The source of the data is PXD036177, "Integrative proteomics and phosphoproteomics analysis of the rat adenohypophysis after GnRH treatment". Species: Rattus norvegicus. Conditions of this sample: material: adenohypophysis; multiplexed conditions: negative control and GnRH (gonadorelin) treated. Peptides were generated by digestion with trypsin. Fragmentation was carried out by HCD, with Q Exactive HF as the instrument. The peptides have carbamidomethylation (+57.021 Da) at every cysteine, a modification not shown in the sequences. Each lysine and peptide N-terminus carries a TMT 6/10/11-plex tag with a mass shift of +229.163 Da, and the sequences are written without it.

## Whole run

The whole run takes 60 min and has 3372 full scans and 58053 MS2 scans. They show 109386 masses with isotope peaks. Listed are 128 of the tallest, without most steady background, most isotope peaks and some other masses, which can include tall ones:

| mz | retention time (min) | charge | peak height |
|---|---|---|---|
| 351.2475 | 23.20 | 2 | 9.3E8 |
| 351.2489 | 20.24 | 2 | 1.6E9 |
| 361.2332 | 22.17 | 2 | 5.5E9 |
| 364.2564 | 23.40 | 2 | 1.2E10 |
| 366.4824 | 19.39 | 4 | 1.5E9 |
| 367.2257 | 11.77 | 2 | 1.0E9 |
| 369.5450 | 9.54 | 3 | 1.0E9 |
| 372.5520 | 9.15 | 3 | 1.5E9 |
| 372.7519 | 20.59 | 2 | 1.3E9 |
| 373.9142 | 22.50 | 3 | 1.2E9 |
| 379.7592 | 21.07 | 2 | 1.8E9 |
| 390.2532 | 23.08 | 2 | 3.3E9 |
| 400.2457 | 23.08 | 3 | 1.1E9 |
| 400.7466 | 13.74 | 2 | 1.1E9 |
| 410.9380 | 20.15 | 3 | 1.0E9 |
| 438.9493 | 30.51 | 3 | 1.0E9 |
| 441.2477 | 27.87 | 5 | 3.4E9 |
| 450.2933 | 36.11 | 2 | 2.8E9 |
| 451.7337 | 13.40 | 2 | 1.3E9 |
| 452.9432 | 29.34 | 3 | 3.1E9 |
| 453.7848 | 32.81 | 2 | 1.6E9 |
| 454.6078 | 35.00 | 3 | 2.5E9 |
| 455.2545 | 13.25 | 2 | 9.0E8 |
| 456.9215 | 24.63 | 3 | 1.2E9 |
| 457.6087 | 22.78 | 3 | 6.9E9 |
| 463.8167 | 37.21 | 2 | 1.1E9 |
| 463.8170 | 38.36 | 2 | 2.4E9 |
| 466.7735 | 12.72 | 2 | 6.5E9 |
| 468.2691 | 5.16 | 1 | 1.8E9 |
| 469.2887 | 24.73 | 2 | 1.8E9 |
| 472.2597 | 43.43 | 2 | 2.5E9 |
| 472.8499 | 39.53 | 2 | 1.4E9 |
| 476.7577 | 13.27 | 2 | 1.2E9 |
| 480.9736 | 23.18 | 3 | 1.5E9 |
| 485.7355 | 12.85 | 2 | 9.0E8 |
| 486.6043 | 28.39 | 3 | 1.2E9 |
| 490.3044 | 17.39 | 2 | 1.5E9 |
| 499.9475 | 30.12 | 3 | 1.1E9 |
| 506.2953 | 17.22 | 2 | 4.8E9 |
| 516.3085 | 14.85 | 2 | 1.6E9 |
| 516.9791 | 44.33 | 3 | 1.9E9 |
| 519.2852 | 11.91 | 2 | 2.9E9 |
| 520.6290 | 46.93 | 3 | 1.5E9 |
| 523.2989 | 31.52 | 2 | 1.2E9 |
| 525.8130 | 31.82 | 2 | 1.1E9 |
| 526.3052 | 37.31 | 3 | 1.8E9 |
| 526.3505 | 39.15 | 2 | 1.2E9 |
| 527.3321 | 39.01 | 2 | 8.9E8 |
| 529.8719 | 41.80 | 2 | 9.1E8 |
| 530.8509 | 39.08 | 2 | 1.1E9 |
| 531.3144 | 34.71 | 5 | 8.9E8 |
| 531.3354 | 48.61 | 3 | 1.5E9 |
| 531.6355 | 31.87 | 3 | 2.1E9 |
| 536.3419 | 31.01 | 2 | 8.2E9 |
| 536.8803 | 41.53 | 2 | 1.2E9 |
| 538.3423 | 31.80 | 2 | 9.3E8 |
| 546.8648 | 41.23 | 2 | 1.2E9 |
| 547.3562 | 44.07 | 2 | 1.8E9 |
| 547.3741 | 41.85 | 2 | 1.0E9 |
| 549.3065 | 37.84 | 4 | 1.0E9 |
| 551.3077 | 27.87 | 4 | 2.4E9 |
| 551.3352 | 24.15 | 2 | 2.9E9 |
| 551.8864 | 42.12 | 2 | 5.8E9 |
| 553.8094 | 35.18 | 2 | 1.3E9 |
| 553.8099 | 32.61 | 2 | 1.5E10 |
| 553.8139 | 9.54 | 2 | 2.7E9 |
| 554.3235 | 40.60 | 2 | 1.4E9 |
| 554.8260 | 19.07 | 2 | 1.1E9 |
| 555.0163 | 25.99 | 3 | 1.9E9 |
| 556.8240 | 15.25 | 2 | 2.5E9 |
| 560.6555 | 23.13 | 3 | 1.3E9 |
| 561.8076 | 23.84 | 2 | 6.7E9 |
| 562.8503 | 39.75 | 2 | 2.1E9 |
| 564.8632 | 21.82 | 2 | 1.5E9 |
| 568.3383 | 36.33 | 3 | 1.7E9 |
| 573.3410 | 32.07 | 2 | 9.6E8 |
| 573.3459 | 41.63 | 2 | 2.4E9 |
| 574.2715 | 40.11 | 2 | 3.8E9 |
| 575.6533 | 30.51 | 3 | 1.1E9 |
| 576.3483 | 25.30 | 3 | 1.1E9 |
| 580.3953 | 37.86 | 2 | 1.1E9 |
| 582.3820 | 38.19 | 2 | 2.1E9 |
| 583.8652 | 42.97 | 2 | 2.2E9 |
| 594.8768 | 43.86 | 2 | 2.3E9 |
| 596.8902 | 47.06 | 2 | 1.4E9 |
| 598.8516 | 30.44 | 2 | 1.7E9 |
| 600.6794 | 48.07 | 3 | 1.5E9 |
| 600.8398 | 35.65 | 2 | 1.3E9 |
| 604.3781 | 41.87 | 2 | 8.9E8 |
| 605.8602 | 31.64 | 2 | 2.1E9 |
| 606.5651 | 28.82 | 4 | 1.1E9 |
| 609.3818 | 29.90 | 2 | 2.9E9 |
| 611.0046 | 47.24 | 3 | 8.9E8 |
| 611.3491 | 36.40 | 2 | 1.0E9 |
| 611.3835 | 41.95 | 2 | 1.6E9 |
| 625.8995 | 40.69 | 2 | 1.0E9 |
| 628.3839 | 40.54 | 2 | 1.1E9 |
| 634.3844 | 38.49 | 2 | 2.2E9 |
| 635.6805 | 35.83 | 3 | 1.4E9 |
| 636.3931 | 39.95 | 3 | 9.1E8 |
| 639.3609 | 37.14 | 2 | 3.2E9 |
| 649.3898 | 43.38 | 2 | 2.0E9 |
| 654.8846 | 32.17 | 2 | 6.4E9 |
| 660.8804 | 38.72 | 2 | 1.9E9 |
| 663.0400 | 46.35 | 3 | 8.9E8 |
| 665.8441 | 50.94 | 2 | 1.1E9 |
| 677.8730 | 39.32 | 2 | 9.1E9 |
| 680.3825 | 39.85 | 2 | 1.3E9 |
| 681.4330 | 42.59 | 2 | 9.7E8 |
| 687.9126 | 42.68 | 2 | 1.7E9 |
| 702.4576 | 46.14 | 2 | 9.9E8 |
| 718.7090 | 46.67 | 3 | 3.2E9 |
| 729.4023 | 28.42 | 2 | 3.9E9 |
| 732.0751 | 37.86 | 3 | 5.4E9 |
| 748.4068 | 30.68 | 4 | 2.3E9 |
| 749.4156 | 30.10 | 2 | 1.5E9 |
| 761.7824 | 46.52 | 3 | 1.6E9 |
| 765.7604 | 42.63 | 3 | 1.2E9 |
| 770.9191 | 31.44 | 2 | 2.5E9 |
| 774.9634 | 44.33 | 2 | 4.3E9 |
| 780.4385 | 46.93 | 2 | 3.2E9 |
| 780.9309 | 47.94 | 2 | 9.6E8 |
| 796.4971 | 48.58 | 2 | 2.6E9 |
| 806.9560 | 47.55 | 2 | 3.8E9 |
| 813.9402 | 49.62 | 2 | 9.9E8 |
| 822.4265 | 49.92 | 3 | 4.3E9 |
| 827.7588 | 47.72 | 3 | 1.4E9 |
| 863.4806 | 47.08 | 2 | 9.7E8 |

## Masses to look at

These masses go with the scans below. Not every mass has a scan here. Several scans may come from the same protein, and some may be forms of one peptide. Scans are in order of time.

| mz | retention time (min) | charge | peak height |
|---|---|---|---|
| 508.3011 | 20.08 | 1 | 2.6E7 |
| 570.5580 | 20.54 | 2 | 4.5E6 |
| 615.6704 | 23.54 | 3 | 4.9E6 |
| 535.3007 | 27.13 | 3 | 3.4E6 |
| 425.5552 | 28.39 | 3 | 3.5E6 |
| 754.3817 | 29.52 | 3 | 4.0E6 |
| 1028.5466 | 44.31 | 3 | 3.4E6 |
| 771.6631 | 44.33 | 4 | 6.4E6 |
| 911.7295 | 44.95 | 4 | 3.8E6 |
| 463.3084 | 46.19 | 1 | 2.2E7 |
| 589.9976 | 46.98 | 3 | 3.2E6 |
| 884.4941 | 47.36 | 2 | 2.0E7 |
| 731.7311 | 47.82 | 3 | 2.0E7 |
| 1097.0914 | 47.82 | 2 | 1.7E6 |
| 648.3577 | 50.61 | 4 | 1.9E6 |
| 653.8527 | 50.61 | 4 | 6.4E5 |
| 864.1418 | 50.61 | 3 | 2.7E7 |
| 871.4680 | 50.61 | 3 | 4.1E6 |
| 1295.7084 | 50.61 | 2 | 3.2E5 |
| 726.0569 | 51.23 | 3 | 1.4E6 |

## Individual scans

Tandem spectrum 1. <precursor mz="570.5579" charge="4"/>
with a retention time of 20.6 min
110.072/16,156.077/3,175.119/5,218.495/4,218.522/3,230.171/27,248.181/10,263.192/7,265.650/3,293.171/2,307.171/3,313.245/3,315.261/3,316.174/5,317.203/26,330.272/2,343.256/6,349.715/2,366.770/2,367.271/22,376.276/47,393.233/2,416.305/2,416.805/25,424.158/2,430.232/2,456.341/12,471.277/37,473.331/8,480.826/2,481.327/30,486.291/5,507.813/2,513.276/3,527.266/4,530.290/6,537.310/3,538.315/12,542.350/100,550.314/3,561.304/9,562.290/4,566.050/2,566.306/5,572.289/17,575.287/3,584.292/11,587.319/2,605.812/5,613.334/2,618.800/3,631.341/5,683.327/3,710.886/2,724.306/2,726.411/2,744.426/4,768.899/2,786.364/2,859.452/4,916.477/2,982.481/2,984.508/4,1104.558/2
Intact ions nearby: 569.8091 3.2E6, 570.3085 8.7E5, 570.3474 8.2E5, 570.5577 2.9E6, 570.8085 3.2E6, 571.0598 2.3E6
Top candidate: none found

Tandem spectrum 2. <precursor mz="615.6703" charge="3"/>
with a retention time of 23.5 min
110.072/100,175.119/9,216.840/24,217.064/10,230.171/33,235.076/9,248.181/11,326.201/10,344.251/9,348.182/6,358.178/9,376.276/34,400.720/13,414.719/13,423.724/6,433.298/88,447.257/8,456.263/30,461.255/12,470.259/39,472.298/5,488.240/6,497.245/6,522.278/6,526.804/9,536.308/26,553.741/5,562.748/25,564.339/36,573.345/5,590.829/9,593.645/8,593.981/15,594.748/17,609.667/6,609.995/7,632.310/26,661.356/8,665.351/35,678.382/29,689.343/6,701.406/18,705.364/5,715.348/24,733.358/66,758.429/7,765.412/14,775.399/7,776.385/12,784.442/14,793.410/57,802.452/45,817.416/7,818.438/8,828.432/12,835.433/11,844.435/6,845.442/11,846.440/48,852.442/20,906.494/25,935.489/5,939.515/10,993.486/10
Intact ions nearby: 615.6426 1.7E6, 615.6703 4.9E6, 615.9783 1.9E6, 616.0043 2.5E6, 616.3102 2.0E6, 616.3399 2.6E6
Top candidate: LETQTHIQECK, probability 0.99
Protein: Mucolipin TRP cation channel 1 (Mcoln1, D3ZRF9)
Annotation: 110.07 [imm(H)] | 230.17 [tag ion] | 376.28 [y1+] | 461.26 [b6-H2O++] | 470.26 [b6++] | 472.30 [b2+] | 522.28 [y6++] | 526.80 [b7++] | 536.31 [y2+] | 573.35 [b3+] | 590.83 [b8++] | 609.67 [prec-H2O+++] | 610.00 [prec-NH3+++] | 665.35 [y3+] | 701.41 [b4+] | 775.40 [y4-H2O+] | 776.39 [y4-NH3+] | 784.44 [b5-H2O+] | 793.41 [y4+] | 802.45 [b5+] | 906.49 [y5+] | 939.52 [b6+]
Probable second peptide in the scan: SEGETIM[+15.9949]SSNMGK, 3+, precursor 615.64. Ions: 433.30 [y2+] | 564.34 [y3+] | 632.31 [b4+] | 678.38 [y4+] | 733.36 [b5+] | 765.41 [y5+] | 846.44 [b6+] | 852.44 [y6+]

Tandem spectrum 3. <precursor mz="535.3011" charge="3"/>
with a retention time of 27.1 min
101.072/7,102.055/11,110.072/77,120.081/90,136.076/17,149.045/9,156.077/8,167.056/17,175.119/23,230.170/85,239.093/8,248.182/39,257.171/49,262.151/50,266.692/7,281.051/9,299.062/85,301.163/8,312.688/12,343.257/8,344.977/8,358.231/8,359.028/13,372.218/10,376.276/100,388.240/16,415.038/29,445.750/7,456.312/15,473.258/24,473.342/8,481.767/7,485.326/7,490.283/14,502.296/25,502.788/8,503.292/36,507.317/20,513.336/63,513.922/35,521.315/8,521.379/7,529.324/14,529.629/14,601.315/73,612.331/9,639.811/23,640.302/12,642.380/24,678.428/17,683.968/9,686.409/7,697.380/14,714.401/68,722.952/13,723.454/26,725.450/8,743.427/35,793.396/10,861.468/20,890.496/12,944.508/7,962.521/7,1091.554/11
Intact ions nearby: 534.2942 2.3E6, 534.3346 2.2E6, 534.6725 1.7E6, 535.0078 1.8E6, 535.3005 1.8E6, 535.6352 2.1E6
Top candidate: QDQLFTEHK, probability 0.99
Protein: GATOR2 complex protein WDR24 (Wdr24, A0A8I6AND7)
Annotation: 101.07 [imm(Q)] | 102.06 [imm(E)] | 110.07 [imm(H)] | 120.08 [imm(F)] | 230.17 [tag ion] | 257.17 [y2++] | 312.69 [y3-H2O++] | 358.23 [b1+] | 372.22 [y4++] | 376.28 [y1+] | 445.75 [y5++] | 473.26 [b2+] | 502.30 [y6++] | 513.34 [y2+] | 529.63 [prec-NH3+++] | 601.32 [b3+] | 642.38 [y3+] | 686.41 [a4+] | 697.38 [b4-NH3+] | 714.40 [b4+] | 743.43 [y4+] | 861.47 [b5+] | 890.50 [y5+] | 944.51 [b6-H2O+] | 962.52 [b6+] | 1091.55 [b7+]

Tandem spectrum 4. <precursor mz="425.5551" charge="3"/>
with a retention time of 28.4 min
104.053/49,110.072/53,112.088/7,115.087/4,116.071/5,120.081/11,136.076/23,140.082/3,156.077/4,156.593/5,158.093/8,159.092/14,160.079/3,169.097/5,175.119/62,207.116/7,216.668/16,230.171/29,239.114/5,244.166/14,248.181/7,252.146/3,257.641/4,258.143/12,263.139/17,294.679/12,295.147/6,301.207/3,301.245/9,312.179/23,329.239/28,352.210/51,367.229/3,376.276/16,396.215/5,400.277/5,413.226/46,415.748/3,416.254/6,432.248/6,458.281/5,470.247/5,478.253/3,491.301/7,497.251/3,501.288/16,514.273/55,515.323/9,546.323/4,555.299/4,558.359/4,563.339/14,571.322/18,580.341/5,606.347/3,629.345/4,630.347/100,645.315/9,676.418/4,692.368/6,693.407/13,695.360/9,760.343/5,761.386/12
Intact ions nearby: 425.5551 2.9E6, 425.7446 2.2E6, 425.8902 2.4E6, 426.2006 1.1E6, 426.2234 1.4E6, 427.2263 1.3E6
Top candidate: VWDMTTHR, probability 0.99
Protein: GATOR2 complex protein WDR24 (Wdr24, A0A8I6AND7)
Annotation: 104.05 [imm(M)] | 110.07 [imm(H)] | 112.09 [imm(R-NH3)] | 156.59 [y2++] | 158.09 [y1-NH3+] | 159.09 [imm(W)] | 175.12 [y1+] | 207.12 [y3++] | 230.17 [tag ion] | 239.11 [internal TH] | 257.64 [y4++] | 301.25 [a1+] | 312.18 [y2+] | 329.24 [b1+] | 413.23 [y3+] | 497.25 [y4-NH3+] | 514.27 [y4+] | 515.32 [b2+] | 630.35 [b3+] | 645.32 [y5+] | 760.34 [y6+] | 761.39 [b4+]

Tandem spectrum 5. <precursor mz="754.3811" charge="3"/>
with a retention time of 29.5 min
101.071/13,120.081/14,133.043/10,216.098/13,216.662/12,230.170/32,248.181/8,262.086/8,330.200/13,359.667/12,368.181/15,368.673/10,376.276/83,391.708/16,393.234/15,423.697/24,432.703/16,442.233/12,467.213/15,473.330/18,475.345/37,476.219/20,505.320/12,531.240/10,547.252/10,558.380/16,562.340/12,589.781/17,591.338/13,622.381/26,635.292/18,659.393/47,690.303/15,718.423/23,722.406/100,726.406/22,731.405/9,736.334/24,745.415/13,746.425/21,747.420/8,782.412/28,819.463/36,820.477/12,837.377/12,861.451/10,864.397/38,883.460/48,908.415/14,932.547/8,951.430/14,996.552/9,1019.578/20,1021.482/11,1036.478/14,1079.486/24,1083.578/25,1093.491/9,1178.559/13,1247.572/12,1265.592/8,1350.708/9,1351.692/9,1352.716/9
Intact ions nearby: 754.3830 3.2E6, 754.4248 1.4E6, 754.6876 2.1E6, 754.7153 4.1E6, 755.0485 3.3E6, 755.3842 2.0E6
Top candidate: EEM[+15.9949]TQSQVSITCM[+15.9949]VK, probability 0.99
Protein: Ig gamma-2A chain C region (Igg-2a, P20760)
Annotation: 101.07 [imm(Q)] | 133.04 [imm(C(cam))] | 230.17 [tag ion] | 376.28 [y1+] | 391.71 [y4++] | 442.23 [y5++] | 475.35 [y2+] | 558.38 [y3-CH4SO+] | 622.38 [y3+] | 635.29 [b3+] | 736.33 [b4+] | 782.41 [y4+] | 819.46 [y5-CH4SO+] | 864.40 [b5+] | 883.46 [y5+] | 932.55 [y6-CH4SO+] | 951.43 [b6+] | 996.55 [y6+] | 1019.58 [y7-CH4SO+] | 1079.49 [b7+] | 1083.58 [y7+] | 1178.56 [b8+] | 1247.57 [b9-H2O+] | 1265.59 [b9+]
Probable second peptide in the scan: SMCQTAQGFCDSPGEK, 3+, precursor 754.35. Ions: 505.32 [y2+] | 562.34 [y3+] | 659.39 [y4+] | 746.43 [y5+] | 837.38 [b5+] | 861.45 [y6+] | 908.42 [b6+] | 1021.48 [y7+] | 1036.48 [b7+] | 1093.49 [b8+]

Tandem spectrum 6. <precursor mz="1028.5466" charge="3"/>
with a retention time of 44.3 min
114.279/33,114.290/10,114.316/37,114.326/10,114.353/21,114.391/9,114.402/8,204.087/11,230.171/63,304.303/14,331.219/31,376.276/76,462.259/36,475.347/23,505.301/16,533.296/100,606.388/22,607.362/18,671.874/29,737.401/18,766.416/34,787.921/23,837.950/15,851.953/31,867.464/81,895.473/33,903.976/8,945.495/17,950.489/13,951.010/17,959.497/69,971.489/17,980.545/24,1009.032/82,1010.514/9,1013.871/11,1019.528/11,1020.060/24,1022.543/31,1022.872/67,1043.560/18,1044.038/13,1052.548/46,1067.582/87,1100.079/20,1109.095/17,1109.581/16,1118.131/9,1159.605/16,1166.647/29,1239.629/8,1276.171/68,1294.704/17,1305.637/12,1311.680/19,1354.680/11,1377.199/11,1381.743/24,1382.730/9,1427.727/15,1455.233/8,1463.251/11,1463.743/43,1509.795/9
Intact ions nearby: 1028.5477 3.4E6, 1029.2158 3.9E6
Top candidate: TMAPPKEEMTQSQVSITCMVK, probability 0.99
Protein: Ig gamma-2A chain C region (Igg-2a, P20760)
Annotation: 230.17 [tag ion] | 331.22 [b1+] | 376.28 [y1+] | 462.26 [b2+] | 475.35 [y2+] | 505.30 [a3+] | 533.30 [b3+] | 606.39 [y3+] | 607.36 [b7++] | 671.87 [b8++] | 737.40 [b9++] | 766.42 [y4+] | 787.92 [b10++] | 851.95 [b11++] | 867.46 [y5+] | 895.47 [b12++] | 945.50 [internal PKEEMT] | 950.49 [b13-H2O++] | 959.50 [b13++] | 980.55 [y6+] | 1009.03 [b14++] | 1022.54 [prec-H2O+++] | 1022.87 [prec-NH3+++] | 1044.04 [b15-NH3++] | 1052.55 [b15++] | 1067.58 [y7+] | 1100.08 [b16-H2O++] | 1109.10 [b16++] | 1159.61 [b17++] | 1166.65 [y8+] | 1239.63 [b18++] | 1276.17 [y18++] | 1294.70 [y9+] | 1311.68 [y19++] | 1354.68 [b20++] | 1377.20 [y20++] | 1381.74 [y10+] | 1509.80 [y11+]

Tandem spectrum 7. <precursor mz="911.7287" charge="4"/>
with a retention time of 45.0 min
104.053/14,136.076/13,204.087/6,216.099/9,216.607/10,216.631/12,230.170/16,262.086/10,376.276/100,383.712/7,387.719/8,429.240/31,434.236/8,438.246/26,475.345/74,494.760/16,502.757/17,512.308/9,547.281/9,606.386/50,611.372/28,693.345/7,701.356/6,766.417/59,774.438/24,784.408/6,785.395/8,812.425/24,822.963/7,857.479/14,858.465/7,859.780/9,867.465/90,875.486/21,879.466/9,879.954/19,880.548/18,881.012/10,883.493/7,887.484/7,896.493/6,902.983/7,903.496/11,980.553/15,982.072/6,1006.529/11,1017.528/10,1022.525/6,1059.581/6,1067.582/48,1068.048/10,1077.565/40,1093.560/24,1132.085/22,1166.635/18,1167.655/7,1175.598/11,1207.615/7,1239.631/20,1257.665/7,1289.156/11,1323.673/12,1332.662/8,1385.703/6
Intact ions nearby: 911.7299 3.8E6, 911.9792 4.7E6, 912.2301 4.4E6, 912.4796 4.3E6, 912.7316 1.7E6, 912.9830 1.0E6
Compared with scan 6, the neutral mass is about 560.27 Da heavier. Shared peaks include scan 6's y1+, y2+, y3+, y4+, y5+, y6+ and y7+. Shifted by that mass, divided by the ion's charge: that scan's b2+ to 1022.53 (b7+ here), b3+ to 1093.56 (b8+ here), b7++ to 887.48 (b12++ here), b9++ to 1017.53 (b14++ here), b10++ to 1068.05 (b15++ here).
Top candidate: GPQVYTM[+15.9949]APPKEEMTQSQVSITCMVK, probability 0.98
Protein: Ig gamma-2A chain C region (Igg-2a, P20760)
Annotation: 104.05 [imm(M)] | 136.08 [imm(Y)] | 216.10 [internal QS] | 230.17 [tag ion] | 262.09 [internal TC] | 376.28 [y1+] | 383.71 [y4++] | 434.24 [y5++] | 475.35 [y2+] | 512.31 [b3+] | 606.39 [y3+] | 611.37 [b4+] | 766.42 [y4+] | 774.44 [b5+] | 822.96 [b11++] | 857.48 [b6-H2O+] | 858.47 [b6-NH3+] | 867.47 [y5+] | 875.49 [b6+] | 887.48 [b12++] | 980.55 [y6+] | 1017.53 [b14++] | 1022.53 [b7+] | 1067.58 [y7+] | 1068.05 [b15++] | 1093.56 [b8+] | 1132.09 [b16++] | 1175.60 [b17++] | 1239.63 [b18++] | 1289.16 [b19++] | 1323.67 [b20-H2O++]

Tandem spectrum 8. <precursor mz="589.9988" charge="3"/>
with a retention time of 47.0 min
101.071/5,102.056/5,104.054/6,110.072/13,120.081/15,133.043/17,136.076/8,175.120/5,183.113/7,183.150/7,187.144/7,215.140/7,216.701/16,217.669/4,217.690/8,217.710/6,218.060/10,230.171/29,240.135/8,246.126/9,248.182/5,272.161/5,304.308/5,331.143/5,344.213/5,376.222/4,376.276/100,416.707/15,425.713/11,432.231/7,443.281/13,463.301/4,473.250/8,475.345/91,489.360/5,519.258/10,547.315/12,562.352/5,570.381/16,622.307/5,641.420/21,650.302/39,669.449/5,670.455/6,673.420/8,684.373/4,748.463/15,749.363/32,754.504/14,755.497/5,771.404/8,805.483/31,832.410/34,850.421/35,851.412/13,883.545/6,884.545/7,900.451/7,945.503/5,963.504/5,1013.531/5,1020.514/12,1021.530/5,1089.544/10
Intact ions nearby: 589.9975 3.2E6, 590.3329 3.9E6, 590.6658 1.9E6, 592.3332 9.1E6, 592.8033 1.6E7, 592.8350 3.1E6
Top candidate: SN[+0.9840]SMVTLGCLVK, probability 0.98
Protein: Ig gamma-2A chain C region (Igg-2a, P20760) (or a close relative)
Annotation: 104.05 [imm(M)] | 133.04 [imm(C(cam))] | 187.14 [internal TL-CO] | 215.14 [internal TL] | 218.06 [internal GC] | 230.17 [tag ion] | 272.16 [internal TLG] | 331.14 [internal LGC] | 376.28 [y1+] | 432.23 [b2+] | 475.35 [y2+] | 519.26 [b3+] | 622.31 [a4+] | 650.30 [b4+] | 748.46 [y4+] | 805.48 [y5+] | 832.41 [b6-H2O+] | 850.42 [b6+] | 963.50 [b7+]

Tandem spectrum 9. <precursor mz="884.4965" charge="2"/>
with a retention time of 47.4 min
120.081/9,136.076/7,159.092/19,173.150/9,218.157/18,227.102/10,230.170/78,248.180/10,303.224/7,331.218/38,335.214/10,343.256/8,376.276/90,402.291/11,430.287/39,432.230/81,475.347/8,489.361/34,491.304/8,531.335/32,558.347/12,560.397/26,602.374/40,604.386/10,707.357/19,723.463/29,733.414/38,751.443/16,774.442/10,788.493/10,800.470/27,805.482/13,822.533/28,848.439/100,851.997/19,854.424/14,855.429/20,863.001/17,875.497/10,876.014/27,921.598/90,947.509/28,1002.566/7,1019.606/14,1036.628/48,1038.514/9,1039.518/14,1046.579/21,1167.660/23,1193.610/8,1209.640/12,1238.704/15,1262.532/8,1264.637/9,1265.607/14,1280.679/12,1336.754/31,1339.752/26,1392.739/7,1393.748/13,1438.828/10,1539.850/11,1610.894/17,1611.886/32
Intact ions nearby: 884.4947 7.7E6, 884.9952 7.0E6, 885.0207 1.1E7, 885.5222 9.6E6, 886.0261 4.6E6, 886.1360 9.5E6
Top candidate: SN[+0.9840]SMVTLGCLVK, probability 0.30
Protein: Ig gamma-2A chain C region (Igg-2a, P20760) (or a close relative), if the peptide is right
Annotation: 230.17 [tag ion] | 376.28 [y1+] | 432.23 [b2+] | 475.35 [y2+] | 805.48 [y5+] | 1019.61 [y7+] | 1336.75 [y10+]

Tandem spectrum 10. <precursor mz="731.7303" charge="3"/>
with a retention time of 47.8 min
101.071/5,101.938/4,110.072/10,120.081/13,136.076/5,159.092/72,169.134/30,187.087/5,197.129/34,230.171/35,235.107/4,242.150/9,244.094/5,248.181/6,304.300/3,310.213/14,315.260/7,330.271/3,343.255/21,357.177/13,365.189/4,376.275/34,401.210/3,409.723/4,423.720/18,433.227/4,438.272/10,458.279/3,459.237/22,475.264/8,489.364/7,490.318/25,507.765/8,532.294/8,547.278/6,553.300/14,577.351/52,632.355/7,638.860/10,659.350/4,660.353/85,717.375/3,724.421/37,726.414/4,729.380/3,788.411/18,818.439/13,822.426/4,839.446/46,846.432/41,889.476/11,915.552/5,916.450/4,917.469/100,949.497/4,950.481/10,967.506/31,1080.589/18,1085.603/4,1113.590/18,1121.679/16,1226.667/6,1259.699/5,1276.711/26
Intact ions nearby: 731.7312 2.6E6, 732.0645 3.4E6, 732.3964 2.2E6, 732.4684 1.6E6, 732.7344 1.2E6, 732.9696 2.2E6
Top candidate: SGTGQWAPVLQDFSNK, probability 0.99
Protein: Integrin alpha FG-GAP repeat containing 1 (Itfg1, A6KDC8)
Annotation: 101.07 [imm(Q)] | 120.08 [imm(F)] | 159.09 [imm(W)] | 169.13 [internal PV-CO] | 197.13 [internal PV] | 230.17 [tag ion] | 235.11 [internal FS] | 242.15 [internal LQ] | 244.09 [internal QD] | 310.21 [internal PVL] | 357.18 [internal LQD] | 376.28 [y1+] | 438.27 [internal PVLQ] | 490.32 [y2+] | 532.29 [b4+] | 553.30 [internal PVLQD] | 577.35 [y3+] | 632.36 [a5+] | 638.86 [y9++] | 660.35 [b5+] | 724.42 [y4+] | 818.44 [a6+] | 822.43 [y5-NH3+] | 839.45 [y5+] | 846.43 [b6+] | 889.48 [a7+] | 917.47 [b7+] | 949.50 [y6-H2O+] | 950.48 [y6-NH3+] | 967.51 [y6+] | 1080.59 [y7+] | 1113.59 [b9+] | 1226.67 [b10+] | 1276.71 [y9+]

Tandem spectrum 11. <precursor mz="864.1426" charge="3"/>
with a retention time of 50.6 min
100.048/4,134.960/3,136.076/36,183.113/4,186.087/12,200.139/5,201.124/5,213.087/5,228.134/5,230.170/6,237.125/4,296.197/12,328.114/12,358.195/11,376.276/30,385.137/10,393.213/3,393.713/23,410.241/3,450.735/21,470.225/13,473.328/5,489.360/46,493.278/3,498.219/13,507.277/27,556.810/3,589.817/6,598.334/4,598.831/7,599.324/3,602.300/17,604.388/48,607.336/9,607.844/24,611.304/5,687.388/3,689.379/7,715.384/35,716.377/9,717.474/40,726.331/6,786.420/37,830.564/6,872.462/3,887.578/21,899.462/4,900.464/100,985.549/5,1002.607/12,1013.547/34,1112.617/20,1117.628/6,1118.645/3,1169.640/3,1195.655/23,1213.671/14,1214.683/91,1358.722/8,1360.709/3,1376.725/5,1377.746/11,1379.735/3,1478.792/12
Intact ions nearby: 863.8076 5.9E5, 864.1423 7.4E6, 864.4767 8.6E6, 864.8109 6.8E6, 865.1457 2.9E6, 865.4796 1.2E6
Top candidate: EENIANIVTYPDDGLIDLK, probability 0.99
Protein: Sodium/potassium-transporting ATPase subunit beta-3 (Atp1b3, Q63377)
Annotation: 136.08 [imm(Y)] | 183.11 [internal VT-H2O] | 186.09 [internal AN] | 200.14 [internal NI-CO] | 201.12 [internal VT] | 213.09 [internal PD] | 228.13 [internal NI] | 230.17 [tag ion] | 328.11 [internal PDD] | 376.28 [y1+] | 385.14 [internal PDDG] | 489.36 [y2+] | 498.22 [internal PDDGL] | 602.30 [b3+] | 604.39 [y3+] | 607.84 [y9++] | 611.30 [internal PDDGLI] | 687.39 [a4+] | 689.38 [y10++] | 715.38 [b4+] | 717.47 [y4+] | 786.42 [b5+] | 830.56 [y5+] | 887.58 [y6+] | 900.46 [b6+] | 985.55 [a7+] | 1002.61 [y7+] | 1013.55 [b7+] | 1112.62 [b8+] | 1117.63 [y8+] | 1195.66 [b9-H2O+] | 1213.67 [b9+] | 1214.68 [y9+] | 1358.72 [b10-H2O+] | 1360.71 [y10-NH3+] | 1376.73 [b10+] | 1377.75 [y10+] | 1478.79 [y11+]

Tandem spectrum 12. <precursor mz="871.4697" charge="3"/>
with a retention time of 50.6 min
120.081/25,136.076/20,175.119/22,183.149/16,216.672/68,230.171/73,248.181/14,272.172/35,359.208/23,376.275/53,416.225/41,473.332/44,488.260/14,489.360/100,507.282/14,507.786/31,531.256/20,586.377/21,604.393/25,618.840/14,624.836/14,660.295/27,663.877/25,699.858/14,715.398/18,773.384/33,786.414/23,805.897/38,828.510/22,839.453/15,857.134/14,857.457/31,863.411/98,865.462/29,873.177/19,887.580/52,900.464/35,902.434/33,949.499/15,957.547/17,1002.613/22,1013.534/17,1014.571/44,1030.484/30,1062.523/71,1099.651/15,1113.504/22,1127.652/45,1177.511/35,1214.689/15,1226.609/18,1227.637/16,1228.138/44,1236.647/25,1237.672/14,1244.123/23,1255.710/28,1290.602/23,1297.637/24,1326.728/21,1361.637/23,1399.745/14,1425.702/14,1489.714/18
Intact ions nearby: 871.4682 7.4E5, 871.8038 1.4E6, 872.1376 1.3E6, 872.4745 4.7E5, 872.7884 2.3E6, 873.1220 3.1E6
Relative to scan 11, this peptide measures about 21.98 Da heavier. Shared peaks include scan 11's b5+, b6+, b7+, y1+, y2+, y3+, y6+ and y7+. Shifted by that mass, divided by the ion's charge: scan 11's y9+ to 1236.65, y9++ to 618.84, y10+ to 1399.75.
Top candidate: EENIANIVTYPDDGLIDLK + a sodium ion in place of a proton (+21.982 Da) (site open), probability 0.90
Protein: Sodium/potassium-transporting ATPase subunit beta-3 (Atp1b3, Q63377)
Annotation: 136.08 [imm(Y)] | 230.17 [tag ion] | 359.21 [b1+] | 376.28 [y1+] | 488.26 [b2+] | 489.36 [y2+] | 586.38 [y3-H2O+] | 604.39 [y3+] | 618.84 [y9++] | 786.41 [b5+] | 865.46 [prec-H2O+++] | 887.58 [y6+] | 900.46 [b6+] | 949.50 [y15++] | 1002.61 [y7+] | 1013.53 [b7+] | 1236.65 [y9+] | 1399.75 [y10+]

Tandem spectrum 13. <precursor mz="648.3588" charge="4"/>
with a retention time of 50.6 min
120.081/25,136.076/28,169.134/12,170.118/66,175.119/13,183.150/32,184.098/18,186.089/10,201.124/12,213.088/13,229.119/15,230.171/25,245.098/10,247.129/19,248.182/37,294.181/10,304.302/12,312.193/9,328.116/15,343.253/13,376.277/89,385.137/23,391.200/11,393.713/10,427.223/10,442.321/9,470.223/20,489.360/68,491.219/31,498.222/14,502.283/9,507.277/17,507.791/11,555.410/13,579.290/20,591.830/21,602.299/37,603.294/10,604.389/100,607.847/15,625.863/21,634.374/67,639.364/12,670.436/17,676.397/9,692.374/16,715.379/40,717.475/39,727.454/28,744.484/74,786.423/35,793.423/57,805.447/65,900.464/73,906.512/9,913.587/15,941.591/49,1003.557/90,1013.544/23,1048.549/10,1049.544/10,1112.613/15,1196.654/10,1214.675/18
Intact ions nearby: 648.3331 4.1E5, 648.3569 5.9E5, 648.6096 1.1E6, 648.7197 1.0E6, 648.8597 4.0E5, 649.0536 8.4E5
Same neutral mass as scan 11, at another charge and at about the same time. Shared peaks include that scan's b7+, b8+, y1+, y2+, y3+, y4+, y9+ and y9++.
Top candidate: EENIANIVTYPDDGLIDLK, probability 0.99
Protein: Sodium/potassium-transporting ATPase subunit beta-3 (Atp1b3, Q63377)
Annotation: 136.08 [imm(Y)] | 230.17 [tag ion] | 294.18 [y3-NH3++] | 328.12 [internal PDD] | 376.28 [y1+] | 385.14 [internal PDDG] | 489.36 [y2+] | 498.22 [internal PDDGL] | 602.30 [b3+] | 604.39 [y3+] | 607.85 [y9++] | 715.38 [b4+] | 717.48 [y4+] | 786.42 [b5+] | 900.46 [b6+] | 1013.54 [b7+] | 1112.61 [b8+] | 1196.65 [b9-NH3+] | 1214.68 [y9+]

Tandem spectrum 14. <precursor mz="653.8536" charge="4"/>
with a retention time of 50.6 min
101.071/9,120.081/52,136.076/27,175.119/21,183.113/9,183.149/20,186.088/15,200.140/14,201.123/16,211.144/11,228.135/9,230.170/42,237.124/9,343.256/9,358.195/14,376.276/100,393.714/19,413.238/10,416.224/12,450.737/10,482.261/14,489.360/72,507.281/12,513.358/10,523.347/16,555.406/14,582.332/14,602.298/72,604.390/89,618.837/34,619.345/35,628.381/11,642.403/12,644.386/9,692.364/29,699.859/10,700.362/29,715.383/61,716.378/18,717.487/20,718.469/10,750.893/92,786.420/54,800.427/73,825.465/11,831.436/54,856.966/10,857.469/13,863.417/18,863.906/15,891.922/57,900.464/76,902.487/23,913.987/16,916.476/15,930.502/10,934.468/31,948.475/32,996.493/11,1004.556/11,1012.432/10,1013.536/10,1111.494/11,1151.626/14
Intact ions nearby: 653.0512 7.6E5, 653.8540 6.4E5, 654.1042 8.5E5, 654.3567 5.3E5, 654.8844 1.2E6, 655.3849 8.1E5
The same neutral mass as scan 12, at another charge and at about the same time. Recurring here: that scan's b5+, b6+, y1+, y2+, y3+ and y9++.
Top candidate: EENIANIVTYPDDGLIDLK and a sodium ion in place of a proton (+21.982 Da), position not fixed by the fragments, probability 0.90
Protein: Sodium/potassium-transporting ATPase subunit beta-3 (Atp1b3, Q63377)
Annotation: 136.08 [imm(Y)] | 183.11 [internal VT-H2O] | 186.09 [internal AN] | 200.14 [internal NI-CO] | 201.12 [internal VT] | 228.14 [internal NI] | 230.17 [tag ion] | 376.28 [y1+] | 489.36 [y2+] | 602.30 [b3+] | 604.39 [y3+] | 618.84 [y9++] | 619.35 [y9++ M+1] | 700.36 [y10++] | 715.38 [b4+] | 750.89 [y11++] | 786.42 [b5+] | 800.43 [y12++] | 856.97 [y13++] | 857.47 [y13++ M+1] | 900.46 [b6+] | 913.99 [y14++]

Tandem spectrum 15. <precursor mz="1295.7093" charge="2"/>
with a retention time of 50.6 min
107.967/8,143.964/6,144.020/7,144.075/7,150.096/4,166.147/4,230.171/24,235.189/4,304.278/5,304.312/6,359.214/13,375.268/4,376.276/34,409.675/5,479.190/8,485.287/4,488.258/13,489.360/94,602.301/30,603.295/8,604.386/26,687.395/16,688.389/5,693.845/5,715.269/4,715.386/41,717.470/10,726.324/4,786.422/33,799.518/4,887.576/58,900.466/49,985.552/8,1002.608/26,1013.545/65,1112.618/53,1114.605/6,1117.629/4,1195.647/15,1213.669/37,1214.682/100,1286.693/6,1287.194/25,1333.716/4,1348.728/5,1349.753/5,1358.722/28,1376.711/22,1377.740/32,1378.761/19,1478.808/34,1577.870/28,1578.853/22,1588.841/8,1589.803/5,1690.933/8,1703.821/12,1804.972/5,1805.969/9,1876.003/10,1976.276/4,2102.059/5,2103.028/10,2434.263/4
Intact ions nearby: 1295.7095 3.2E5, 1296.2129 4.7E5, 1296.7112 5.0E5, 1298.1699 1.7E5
The same neutral mass as scan 11, at another charge and at about the same time. The peaks in common include scan 11's y3+, y4+, y6+, y7+, y8+, y9+, y10+ and y11+.
Top candidate: EENIANIVTYPDDGLIDLK, probability 0.99
Protein: Sodium/potassium-transporting ATPase subunit beta-3 (Atp1b3, Q63377)
Annotation: 230.17 [tag ion] | 359.21 [b1+] | 376.28 [y1+] | 488.26 [b2+] | 489.36 [y2+] | 602.30 [b3+] | 604.39 [y3+] | 715.39 [b4+] | 717.47 [y4+] | 786.42 [b5+] | 887.58 [y6+] | 900.47 [b6+] | 985.55 [a7+] | 1002.61 [y7+] | 1013.55 [b7+] | 1112.62 [b8+] | 1117.63 [y8+] | 1195.65 [b9-H2O+] | 1213.67 [b9+] | 1214.68 [y9+] | 1286.69 [prec-H2O++] | 1287.19 [prec-NH3++] | 1348.73 [a10+] | 1358.72 [b10-H2O+] | 1376.71 [b10+] | 1377.74 [y10+] | 1478.81 [y11+] | 1577.87 [y12+] | 1690.93 [y13+] | 1703.82 [b13+] | 1804.97 [y14+] | 1805.97 [y14+ M+1] | 1876.00 [y15+] | 2102.06 [b17+]

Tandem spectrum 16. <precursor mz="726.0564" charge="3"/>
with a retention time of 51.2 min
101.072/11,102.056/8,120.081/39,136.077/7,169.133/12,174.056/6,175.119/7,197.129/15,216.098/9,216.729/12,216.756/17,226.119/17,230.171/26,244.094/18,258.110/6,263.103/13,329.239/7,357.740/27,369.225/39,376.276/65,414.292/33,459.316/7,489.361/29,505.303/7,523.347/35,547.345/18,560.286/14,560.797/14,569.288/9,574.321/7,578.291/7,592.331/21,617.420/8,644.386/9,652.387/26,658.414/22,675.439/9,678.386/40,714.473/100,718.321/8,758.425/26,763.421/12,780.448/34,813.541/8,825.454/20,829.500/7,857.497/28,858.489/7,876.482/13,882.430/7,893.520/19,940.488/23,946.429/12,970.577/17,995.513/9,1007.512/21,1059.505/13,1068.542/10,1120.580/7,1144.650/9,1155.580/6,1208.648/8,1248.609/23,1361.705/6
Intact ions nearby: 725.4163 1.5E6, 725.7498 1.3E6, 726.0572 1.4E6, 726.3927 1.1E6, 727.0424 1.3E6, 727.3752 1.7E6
Top candidate: VFAMFDQSQIQEFK, probability 0.99
Protein: Myosin regulatory light chain RLC-A (Rlc-a, P13832) (or a close relative)
Annotation: 101.07 [imm(Q)] | 102.06 [imm(E)] | 120.08 [imm(F)] | 230.17 [tag ion] | 329.24 [b1+] | 376.28 [y1+] | 523.35 [y2+] | 547.35 [b3+] | 652.39 [y3+] | 678.39 [b4+] | 763.42 [y4-NH3+] | 780.45 [y4+] | 825.45 [b5+] | 940.49 [b6+] | 1068.54 [b7+] | 1155.58 [b8+]

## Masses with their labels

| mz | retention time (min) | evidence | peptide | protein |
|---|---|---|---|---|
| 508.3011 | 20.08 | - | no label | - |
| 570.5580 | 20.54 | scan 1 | no label | - |
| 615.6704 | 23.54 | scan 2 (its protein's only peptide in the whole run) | LETQTHIQECK | Mcoln1 (rests on one peptide) |
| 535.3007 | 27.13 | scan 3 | QDQLFTEHK | Wdr24 |
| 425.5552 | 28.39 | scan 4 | VWDMTTHR | Wdr24 |
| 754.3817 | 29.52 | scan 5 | EEM[+15.9949]TQSQVSITCM[+15.9949]VK | Igg-2a |
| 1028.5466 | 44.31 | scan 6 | TMAPPKEEMTQSQVSITCMVK | Igg-2a |
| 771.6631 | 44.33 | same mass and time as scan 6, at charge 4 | TMAPPKEEMTQSQVSITCMVK | Igg-2a |
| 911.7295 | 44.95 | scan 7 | GPQVYTM[+15.9949]APPKEEMTQSQVSITCMVK | Igg-2a |
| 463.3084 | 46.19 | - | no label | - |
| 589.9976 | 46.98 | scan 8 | SN[+0.9840]SMVTLGCLVK | Igg-2a (or a close relative) |
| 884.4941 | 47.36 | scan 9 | SN[+0.9840]SMVTLGCLVK (only a guess) | Igg-2a (or a close relative), if the peptide is right |
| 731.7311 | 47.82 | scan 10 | SGTGQWAPVLQDFSNK | Itfg1 |
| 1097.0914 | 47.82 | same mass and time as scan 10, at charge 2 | SGTGQWAPVLQDFSNK | Itfg1 |
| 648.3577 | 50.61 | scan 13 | EENIANIVTYPDDGLIDLK | Atp1b3 |
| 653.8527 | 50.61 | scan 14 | EENIANIVTYPDDGLIDLK plus a sodium ion in place of a proton (+21.982 Da), site not determined | Atp1b3 |
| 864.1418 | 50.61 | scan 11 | EENIANIVTYPDDGLIDLK | Atp1b3 |
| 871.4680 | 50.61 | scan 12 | EENIANIVTYPDDGLIDLK + a sodium ion in place of a proton (+21.982 Da) (site open) | Atp1b3 |
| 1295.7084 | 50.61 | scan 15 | EENIANIVTYPDDGLIDLK | Atp1b3 |
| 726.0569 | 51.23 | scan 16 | VFAMFDQSQIQEFK | Rlc-a (or a close relative) |

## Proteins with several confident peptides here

- Scans 3 and 4: 2 peptides of GATOR2 complex protein WDR24 (Wdr24, A0A8I6AND7). These scans cover residues 112-120 and 234-241 of its 815 residues.
- Scans 5, 6, 7 and 8: 4 peptides of Ig gamma-2A chain C region (Igg-2a, P20760). These scans cover residues 19-30 and 220-245 of its 322 residues. 1 of the peptides could also come from a close relative. Scan 9 may belong here too.